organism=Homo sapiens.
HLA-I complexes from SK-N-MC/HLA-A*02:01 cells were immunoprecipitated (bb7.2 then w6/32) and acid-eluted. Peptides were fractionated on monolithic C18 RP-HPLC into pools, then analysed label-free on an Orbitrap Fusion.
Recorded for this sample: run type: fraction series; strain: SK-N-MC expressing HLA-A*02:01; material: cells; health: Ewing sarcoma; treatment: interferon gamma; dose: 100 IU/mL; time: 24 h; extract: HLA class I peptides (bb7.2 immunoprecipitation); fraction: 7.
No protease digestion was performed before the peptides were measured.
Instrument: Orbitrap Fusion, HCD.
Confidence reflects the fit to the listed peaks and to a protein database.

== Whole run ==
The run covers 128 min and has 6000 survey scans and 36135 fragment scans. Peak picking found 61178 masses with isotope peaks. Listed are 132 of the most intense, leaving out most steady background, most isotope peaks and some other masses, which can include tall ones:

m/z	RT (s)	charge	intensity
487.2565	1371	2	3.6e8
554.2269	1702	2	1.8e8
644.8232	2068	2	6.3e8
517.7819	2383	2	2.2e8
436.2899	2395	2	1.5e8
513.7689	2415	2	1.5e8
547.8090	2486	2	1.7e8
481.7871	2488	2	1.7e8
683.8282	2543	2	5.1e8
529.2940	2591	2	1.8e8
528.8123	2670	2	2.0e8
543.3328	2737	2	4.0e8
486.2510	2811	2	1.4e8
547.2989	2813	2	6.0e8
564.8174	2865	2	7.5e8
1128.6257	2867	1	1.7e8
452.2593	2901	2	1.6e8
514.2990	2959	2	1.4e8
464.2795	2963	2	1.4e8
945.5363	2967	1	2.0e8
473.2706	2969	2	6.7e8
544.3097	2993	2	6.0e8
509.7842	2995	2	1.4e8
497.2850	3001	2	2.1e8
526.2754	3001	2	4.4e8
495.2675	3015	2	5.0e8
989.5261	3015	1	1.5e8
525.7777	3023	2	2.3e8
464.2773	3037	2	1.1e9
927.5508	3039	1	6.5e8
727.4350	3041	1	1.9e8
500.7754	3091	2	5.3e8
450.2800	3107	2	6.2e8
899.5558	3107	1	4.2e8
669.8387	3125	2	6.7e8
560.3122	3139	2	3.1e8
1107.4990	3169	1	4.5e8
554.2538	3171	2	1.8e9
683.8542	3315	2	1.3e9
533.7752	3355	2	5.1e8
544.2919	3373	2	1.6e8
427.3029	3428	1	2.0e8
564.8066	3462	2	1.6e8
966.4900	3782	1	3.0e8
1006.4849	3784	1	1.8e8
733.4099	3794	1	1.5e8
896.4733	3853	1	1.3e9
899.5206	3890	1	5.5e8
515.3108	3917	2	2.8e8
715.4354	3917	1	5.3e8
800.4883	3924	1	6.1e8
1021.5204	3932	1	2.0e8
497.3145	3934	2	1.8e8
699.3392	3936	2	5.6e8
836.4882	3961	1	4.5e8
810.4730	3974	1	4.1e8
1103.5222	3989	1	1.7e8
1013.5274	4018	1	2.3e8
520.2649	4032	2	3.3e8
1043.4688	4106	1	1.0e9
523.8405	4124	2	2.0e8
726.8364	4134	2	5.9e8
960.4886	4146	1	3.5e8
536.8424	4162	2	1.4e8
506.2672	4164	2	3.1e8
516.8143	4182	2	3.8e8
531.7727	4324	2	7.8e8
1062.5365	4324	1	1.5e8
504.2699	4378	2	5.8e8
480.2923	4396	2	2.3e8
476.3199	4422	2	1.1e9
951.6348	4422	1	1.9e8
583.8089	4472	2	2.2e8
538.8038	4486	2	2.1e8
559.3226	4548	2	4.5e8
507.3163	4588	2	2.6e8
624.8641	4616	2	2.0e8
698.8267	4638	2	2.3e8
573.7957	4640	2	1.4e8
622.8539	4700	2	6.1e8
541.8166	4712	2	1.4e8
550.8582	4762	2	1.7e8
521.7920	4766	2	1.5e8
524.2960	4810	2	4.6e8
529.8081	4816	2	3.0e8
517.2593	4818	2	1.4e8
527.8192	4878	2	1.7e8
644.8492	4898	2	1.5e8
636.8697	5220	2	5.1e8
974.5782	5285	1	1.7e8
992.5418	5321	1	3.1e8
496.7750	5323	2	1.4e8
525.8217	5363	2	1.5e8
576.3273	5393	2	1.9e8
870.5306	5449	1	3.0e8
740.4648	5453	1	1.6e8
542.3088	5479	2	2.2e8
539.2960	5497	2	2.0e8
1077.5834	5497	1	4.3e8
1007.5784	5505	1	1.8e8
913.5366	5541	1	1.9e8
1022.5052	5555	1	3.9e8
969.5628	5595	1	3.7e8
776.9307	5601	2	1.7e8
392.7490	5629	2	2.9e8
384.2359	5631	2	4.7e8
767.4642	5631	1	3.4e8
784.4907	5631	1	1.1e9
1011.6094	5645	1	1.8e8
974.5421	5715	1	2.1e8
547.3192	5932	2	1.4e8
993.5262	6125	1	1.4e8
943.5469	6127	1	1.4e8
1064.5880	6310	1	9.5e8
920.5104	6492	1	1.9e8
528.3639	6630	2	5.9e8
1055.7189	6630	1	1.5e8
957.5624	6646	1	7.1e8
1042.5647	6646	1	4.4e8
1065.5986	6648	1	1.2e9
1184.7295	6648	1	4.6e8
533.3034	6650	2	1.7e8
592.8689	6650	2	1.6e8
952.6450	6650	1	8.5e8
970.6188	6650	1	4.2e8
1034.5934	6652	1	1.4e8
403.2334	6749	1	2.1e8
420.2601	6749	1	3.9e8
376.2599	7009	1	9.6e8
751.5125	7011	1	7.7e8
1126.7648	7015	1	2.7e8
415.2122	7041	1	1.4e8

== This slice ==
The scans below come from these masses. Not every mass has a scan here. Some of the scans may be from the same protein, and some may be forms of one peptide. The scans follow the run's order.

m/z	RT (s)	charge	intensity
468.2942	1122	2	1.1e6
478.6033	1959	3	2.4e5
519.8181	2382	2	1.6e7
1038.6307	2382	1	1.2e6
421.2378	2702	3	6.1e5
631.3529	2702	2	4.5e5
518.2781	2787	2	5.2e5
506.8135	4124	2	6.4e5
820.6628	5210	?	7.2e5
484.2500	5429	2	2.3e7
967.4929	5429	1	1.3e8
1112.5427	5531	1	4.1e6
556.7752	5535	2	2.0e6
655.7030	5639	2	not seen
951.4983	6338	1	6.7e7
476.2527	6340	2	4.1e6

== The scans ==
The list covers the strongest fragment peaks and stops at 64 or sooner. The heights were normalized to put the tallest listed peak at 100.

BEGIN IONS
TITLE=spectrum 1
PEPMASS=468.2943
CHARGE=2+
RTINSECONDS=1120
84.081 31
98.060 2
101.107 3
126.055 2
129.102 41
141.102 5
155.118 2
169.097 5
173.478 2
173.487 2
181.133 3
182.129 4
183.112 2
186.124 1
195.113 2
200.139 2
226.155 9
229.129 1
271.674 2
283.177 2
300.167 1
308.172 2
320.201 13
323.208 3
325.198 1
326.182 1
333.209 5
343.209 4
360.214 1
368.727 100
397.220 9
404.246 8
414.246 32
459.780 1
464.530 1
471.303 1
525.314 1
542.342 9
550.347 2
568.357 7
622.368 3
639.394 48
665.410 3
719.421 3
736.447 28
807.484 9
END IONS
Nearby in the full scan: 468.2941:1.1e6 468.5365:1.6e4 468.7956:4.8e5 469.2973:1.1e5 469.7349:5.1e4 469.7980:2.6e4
Peptide: KAPPKPARA
Conf.: secure
Peak labels:
368.727: y7²⁺
639.394: y6
414.246: y4
84.081: imm(K-NH3)
736.447: y7
320.201: y6²⁺
542.342: y5
226.155: int. PK
807.484: y8
397.220: y4-NH3
404.246: y8²⁺
169.097: int. AP
141.102: int. AP-CO
182.129: b2-H2O
323.208: int. PPK
622.368: y6-NH3
101.107: a1
719.421: y7-NH3
200.139: b2
195.113: int. PP
550.347: int. PKPAR
271.674: y5²⁺
183.112: b2-NH3
459.780: prec-NH3²⁺
229.129: y2-NH3
360.214: y7-NH3²⁺
325.198: int. PAR
525.314: y5-NH3
300.167: y3-NH3

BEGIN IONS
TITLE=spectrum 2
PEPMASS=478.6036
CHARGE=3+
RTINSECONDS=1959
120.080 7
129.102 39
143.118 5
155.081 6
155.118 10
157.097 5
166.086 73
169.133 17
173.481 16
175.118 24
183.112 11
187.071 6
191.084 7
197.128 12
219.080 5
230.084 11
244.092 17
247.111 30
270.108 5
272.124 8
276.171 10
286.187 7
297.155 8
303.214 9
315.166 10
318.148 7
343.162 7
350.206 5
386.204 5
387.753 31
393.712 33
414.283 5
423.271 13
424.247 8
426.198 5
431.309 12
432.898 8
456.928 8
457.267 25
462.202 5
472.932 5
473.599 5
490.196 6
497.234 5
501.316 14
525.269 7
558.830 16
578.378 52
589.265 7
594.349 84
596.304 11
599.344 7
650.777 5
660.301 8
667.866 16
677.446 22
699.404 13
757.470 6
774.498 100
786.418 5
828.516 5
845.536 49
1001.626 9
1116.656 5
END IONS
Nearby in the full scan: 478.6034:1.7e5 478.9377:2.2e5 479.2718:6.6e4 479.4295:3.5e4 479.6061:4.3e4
Peptide: VM[Oxidation]ADGVAPVFKKR
Conf.: secure
Peak labels:
774.498: y6
594.349: y11²⁺
578.378: y4
845.536: y7
129.102: int. GV-CO
387.753: y6²⁺
247.111: b2
457.267: prec-CH4SO³⁺
175.118: y1
677.446: y5
169.133: int. PV-CO
244.092: int. ADG
667.866: y12²⁺
558.830: y10²⁺
501.316: y9²⁺
423.271: y7²⁺
431.309: y3
197.128: int. PV
596.304: b7-CH4SO
183.112: b2-CH4SO
276.171: int. FK
1001.626: y9
303.214: y2
272.124: int. DGV
660.301: b7
191.084: int. M[Oxidation]A-CO
343.162: int. ADGV
286.187: y2-NH3
525.269: b6-CH4SO
589.265: b6
318.148: b3
120.080: imm(F)
490.196: b5
757.470: y6-NH3
187.071: int. AD
219.080: int. M[Oxidation]A
1116.656: y10
828.516: y7-NH3
426.198: b5-CH4SO
414.283: y3-NH3
462.202: a5
472.932: prec-NH3³⁺
157.097: int. GV

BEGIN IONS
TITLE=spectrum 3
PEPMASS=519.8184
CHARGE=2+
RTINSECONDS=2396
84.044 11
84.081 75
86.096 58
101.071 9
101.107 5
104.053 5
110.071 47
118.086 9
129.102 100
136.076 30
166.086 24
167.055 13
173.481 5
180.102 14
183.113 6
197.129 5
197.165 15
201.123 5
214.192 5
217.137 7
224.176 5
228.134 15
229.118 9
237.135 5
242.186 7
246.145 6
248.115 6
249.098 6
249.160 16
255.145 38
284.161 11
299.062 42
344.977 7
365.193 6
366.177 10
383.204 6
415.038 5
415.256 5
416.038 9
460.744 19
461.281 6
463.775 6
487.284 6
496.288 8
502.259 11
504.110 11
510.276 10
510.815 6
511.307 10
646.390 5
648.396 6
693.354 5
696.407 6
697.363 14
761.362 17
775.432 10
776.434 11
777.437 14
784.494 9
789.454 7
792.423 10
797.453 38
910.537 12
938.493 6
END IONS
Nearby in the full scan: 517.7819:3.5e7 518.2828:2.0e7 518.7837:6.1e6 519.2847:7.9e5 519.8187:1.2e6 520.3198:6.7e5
Peptide: KITTVIQHV
Conf.: secure
Peak labels:
84.081: imm(K-NH3)
86.096: imm(L/I)
110.071: imm(H)
255.145: y2
797.453: y7
910.537: y8
84.044: imm(Q-NH3)
366.177: y3-NH3
511.307: prec-NH3²⁺
101.071: imm(Q)
118.086: y1
784.494: b7
496.288: y4
242.186: b2
365.193: y3-H2O
461.281: b8²⁺
383.204: y3
696.407: y6
510.815: prec-H2O²⁺
224.176: b2-H2O
214.192: a2
101.107: a1
415.256: int. ITTV
237.135: y2-H2O

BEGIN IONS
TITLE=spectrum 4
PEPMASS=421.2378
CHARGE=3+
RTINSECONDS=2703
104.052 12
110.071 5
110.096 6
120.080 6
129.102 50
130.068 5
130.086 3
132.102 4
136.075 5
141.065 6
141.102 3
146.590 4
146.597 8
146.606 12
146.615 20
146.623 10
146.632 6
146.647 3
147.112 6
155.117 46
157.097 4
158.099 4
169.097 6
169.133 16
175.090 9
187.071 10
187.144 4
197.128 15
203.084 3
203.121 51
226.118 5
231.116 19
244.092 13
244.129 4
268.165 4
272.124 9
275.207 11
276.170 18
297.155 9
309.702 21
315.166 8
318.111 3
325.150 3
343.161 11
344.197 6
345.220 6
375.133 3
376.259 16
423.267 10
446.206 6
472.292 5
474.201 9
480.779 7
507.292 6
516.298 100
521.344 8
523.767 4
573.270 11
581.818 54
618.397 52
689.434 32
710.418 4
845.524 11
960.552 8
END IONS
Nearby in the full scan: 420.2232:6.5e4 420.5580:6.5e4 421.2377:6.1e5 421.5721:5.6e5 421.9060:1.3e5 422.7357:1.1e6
Peptide: VMADGVAPVFKK
Conf.: secure
Peak labels:
516.298: y10²⁺
581.818: y11²⁺
618.397: y5
203.121: a2
129.102: y1-H2O
689.434: y6
309.702: y5²⁺
231.116: b2
276.170: int. FK
169.133: int. PV-CO
197.128: int. PV
244.092: int. ADG
104.052: imm(M)
845.524: y8
343.161: int. ADGV
275.207: y2
573.270: b6
423.267: y8²⁺
187.071: int. AD
272.124: int. DGV
175.090: int. MA-CO
474.201: b5
960.552: y9
521.344: y4
480.779: y9²⁺
147.112: y1
344.197: int. PVF
169.097: int. AP
120.080: imm(F)
345.220: y6²⁺
507.292: y10-H2O²⁺
446.206: a5
472.292: int. PVFK
157.097: int. GV
268.165: int. VAP
318.111: int. MAD
141.102: int. AP-CO
375.133: int. MADG
130.086: y1-NH3
203.084: int. MA

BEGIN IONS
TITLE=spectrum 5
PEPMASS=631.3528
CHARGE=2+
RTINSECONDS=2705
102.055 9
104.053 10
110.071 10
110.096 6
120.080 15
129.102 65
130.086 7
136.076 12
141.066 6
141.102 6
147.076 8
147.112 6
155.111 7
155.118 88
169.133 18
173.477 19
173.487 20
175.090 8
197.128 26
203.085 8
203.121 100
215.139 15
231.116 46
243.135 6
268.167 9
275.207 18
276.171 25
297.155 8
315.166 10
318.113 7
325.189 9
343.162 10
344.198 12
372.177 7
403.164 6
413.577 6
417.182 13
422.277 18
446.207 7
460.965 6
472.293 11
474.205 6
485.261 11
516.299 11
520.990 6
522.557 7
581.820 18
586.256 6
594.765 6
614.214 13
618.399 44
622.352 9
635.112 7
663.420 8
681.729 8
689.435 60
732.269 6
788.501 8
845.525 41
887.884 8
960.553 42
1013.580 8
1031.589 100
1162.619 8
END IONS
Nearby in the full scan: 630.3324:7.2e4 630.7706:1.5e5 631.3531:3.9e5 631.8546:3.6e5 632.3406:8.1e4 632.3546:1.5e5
Same neutral mass as scan 4, in a different charge state and at about the same time. Shared peaks include that scan's y1, y2, y5, y6, y8, y9, y10²⁺ and y11²⁺.
Peptide: VMADGVAPVFKK
Conf.: secure
Peak labels:
1031.589: y10
203.121: a2
129.102: y1-H2O
689.435: y6
231.116: b2
618.399: y5
960.553: y9
845.525: y8
197.128: int. PV
276.171: int. FK
581.820: y11²⁺
422.277: y3
169.133: int. PV-CO
275.207: y2
120.080: imm(F)
417.182: b4
344.198: int. PVF
516.299: y10²⁺
472.293: int. PVFK
343.162: int. ADGV
104.053: imm(M)
268.167: int. VAP
325.189: int. GVAP
622.352: prec-H2O²⁺
1013.580: y10-H2O
175.090: int. MA-CO
788.501: y7
1162.619: y11
203.085: int. MA
130.086: y1-NH3
318.113: int. MAD
446.207: a5
147.112: y1
474.205: b5

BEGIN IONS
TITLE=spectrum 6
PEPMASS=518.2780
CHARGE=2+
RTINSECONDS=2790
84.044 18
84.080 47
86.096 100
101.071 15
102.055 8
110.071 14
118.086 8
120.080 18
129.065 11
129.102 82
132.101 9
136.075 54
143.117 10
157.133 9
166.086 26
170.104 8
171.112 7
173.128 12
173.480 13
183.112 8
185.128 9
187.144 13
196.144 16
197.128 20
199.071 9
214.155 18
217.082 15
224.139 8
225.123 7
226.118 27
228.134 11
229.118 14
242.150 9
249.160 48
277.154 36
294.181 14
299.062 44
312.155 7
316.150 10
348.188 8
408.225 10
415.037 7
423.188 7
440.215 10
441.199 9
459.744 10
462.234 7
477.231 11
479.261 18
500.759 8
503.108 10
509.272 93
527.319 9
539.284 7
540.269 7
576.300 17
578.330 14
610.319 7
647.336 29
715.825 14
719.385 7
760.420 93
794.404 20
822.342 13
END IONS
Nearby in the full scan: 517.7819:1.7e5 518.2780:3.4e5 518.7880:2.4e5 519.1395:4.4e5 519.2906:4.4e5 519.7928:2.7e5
Peptide: QLSEVANKF
Conf.: secure
Peak labels:
86.096: imm(L/I)
509.272: prec-H2O²⁺
84.080: imm(K-NH3)
277.154: y2-NH3
166.086: y1
794.404: y7
214.155: a2
120.080: imm(F)
84.044: imm(E-H2O)
479.261: y4
101.071: a1
294.181: y2
578.330: y5
440.215: b4-H2O
316.150: int. SEV
408.225: y3
242.150: b2
441.199: b4-NH3
102.055: imm(E)
224.139: b2-H2O
462.234: y4-NH3
610.319: b6-H2O
539.284: b5-H2O
540.269: b5-NH3
225.123: b2-NH3
312.155: b3-NH3

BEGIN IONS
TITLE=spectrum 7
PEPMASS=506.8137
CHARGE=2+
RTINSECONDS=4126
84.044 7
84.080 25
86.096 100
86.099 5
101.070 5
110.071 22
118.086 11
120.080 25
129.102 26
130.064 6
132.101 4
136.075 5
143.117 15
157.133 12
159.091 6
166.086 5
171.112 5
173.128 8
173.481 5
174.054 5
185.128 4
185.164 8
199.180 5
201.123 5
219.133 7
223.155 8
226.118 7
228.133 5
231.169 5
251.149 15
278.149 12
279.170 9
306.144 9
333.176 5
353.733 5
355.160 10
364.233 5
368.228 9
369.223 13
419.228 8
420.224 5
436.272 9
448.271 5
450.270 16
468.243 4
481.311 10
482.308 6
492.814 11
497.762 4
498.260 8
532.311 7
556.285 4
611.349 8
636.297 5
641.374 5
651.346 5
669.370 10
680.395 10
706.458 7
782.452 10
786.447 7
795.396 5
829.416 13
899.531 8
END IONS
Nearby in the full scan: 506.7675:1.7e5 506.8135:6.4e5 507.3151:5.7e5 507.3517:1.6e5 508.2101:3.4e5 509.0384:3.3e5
Peptide: SAFLILHLV
Conf.: secure
Peak labels:
86.096: imm(L/I)
120.080: imm(F)
110.071: imm(H)
278.149: a3
118.086: y1
782.452: b7
481.311: y4
368.228: y3
306.144: b3
419.228: b4
532.311: b5
364.233: int. ILH
448.271: b8²⁺
231.169: y2

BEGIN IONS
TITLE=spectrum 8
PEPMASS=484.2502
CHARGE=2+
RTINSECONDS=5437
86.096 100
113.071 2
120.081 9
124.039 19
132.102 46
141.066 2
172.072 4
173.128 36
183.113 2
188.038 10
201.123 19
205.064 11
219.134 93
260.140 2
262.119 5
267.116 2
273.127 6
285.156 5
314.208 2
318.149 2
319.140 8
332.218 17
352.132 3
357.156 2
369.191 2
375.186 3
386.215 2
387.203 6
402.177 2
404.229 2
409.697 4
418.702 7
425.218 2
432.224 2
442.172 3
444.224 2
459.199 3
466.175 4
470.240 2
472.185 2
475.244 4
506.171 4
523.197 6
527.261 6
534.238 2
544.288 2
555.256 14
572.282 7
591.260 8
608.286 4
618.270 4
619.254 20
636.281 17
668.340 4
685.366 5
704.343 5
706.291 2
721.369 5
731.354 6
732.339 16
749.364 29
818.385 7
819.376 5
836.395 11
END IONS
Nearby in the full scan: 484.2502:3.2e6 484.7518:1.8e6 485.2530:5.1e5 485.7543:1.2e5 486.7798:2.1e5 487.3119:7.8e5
Peptide: GM[Oxidation]FNGIISI
Conf.: secure
Peak labels:
86.096: imm(L/I)
219.134: y2
132.102: y1
749.364: b7
619.254: b6-NH3
201.123: y2-H2O
636.281: b6
332.218: y3
732.339: b7-NH3
836.395: b8
205.064: b2
120.081: imm(F)
319.140: int. FNG
818.385: b8-H2O
572.282: b6-CH4SO
523.197: b5
731.354: b7-H2O
819.376: b8-NH3
685.366: b7-CH4SO
285.156: int. NGI
262.119: int. FN
721.369: a7
506.171: b5-NH3
618.270: b6-H2O
466.175: b4
608.286: a6
475.244: prec-H2O²⁺
172.072: int. NG
352.132: b3
459.199: b5-CH4SO
314.208: y3-H2O
432.224: int. FNGI
141.066: b2-CH4SO
402.177: b4-CH4SO

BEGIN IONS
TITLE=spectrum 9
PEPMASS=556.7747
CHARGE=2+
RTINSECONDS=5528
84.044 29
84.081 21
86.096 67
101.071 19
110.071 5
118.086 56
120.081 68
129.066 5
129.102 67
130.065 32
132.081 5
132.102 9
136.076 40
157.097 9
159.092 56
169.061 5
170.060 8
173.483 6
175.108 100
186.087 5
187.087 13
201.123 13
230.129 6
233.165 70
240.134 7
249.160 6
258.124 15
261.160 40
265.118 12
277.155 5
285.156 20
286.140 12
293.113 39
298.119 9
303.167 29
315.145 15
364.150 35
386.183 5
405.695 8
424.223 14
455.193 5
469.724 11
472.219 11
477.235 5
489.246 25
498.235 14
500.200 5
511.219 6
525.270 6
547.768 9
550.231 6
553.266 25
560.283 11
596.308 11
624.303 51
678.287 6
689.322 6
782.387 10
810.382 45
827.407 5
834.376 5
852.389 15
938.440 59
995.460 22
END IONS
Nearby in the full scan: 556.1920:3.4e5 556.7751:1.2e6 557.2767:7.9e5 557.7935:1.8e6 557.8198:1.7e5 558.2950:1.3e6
Peptide: FIYEAWQGV
Conf.: secure
Peak labels:
175.108: y2
233.165: a2
120.081: imm(F)
86.096: imm(L/I)
938.440: b7
118.086: y1
159.092: imm(W)
624.303: b5
810.382: b6
136.076: imm(Y)
261.160: b2
293.113: int. YE
364.150: int. YEA
303.167: y3
84.044: imm(E-H2O)
553.266: b4
489.246: y4
995.460: b8
285.156: y3-H2O
101.071: imm(Q)
315.145: int. WQ
852.389: y7
258.124: int. AW
424.223: b3
265.118: int. YE-CO
286.140: y3-NH3
596.308: a5
560.283: y5
472.219: y4-NH3
782.387: a6
157.097: y2-H2O
547.768: prec-H2O²⁺
689.322: y6
550.231: int. YEAW
525.270: a4
249.160: int. IY-CO
230.129: int. AW-CO
834.376: y7-H2O
186.087: int. QG
477.235: int. IYEA
277.155: int. IY
386.183: int. AWQ

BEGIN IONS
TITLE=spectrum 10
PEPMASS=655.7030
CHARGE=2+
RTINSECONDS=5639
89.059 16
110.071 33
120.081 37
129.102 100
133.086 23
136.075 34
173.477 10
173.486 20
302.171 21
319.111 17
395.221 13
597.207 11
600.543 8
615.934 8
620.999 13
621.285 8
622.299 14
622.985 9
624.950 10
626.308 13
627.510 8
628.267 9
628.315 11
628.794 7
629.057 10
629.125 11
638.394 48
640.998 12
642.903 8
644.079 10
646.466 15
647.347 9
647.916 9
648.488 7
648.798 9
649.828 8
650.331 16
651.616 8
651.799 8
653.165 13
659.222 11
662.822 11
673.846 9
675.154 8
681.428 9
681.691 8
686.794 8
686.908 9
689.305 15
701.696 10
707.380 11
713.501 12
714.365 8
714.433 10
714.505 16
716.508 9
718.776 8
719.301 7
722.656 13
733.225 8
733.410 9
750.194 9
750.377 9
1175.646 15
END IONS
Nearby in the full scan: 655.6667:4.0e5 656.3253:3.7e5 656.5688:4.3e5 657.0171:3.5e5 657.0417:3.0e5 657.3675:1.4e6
Peptide: unidentified

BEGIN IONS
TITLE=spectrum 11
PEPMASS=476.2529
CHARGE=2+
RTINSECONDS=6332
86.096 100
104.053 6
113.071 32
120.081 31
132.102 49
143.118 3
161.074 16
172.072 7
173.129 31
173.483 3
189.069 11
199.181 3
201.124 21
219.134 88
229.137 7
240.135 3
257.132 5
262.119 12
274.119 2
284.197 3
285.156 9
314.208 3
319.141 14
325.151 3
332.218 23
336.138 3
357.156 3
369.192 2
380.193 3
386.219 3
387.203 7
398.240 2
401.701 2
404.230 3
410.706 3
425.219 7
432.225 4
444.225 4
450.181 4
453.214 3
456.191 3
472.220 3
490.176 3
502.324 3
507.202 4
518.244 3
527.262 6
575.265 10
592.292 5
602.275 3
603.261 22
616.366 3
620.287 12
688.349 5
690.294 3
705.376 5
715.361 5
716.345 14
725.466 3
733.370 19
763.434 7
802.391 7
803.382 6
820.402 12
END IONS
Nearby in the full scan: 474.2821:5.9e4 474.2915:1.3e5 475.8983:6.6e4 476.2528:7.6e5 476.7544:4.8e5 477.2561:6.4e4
Compared with scan 8, the neutral mass is about 15.99 Da lighter. Shared peaks include that scan's y1, y2 and y3. Shifted by that mass: that scan's b2 to 189.069, b3 to 336.138, b4 to 450.181, b5 to 507.202, b6 to 620.287.
Peptide: GMFNGIISI
Conf.: secure
Peak labels:
86.096: imm(L/I)
219.134: y2
132.102: y1
120.081: imm(F)
332.218: y3
603.261: b6-NH3
201.124: y2-H2O
733.370: b7
161.074: a2
716.345: b7-NH3
319.141: int. FNG
620.287: b6
820.402: b8
262.119: int. FN
189.069: b2
285.156: int. NGI
763.434: y7
172.072: int. NG
802.391: b8-H2O
803.382: b8-NH3
104.053: imm(M)
705.376: a7
592.292: a6
715.361: b7-H2O
450.181: b4
432.225: int. FNGI
507.202: b5
336.138: b3
490.176: b5-NH3
502.324: y5
284.197: int. GII
616.366: y6
602.275: b6-H2O
314.208: y3-H2O
398.240: int. NGII

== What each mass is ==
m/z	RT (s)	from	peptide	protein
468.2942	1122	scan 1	KAPPKPARA	NOLC1
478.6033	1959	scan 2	VM[Oxidation]ADGVAPVFKKR	WBP4
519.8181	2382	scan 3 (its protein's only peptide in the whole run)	KITTVIQHV	CENPH (rests on one peptide)
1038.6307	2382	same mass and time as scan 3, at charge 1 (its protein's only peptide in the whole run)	KITTVIQHV	CENPH (rests on one peptide)
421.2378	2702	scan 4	VMADGVAPVFKK	WBP4
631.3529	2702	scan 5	VMADGVAPVFKK	WBP4
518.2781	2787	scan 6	QLSEVANKF	NOLC1
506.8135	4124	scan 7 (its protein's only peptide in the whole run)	SAFLILHLV	TGFB2 (rests on one peptide)
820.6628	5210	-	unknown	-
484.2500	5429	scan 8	GM[Oxidation]FNGIISI	IFT122
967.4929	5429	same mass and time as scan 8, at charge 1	GM[Oxidation]FNGIISI	IFT122
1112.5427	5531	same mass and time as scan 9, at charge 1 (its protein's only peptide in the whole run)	FIYEAWQGV	MCRIP1 (rests on one peptide)
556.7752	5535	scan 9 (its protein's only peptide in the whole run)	FIYEAWQGV	MCRIP1 (rests on one peptide)
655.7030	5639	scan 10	unknown	-
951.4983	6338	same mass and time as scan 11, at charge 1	GMFNGIISI	IFT122
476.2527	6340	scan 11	GMFNGIISI	IFT122

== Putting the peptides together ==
- Scans 1 and 6: 2 peptides of Nucleolar and coiled-body phosphoprotein 1 (NOLC1, Q14978). These scans cover residues 26-34 and 197-205 of its 699 residues.
- Scans 2, 4 and 5: 2 peptides of WW domain-binding protein 4 (WBP4, O75554). These scans cover residues 347-359 of its 376 residues.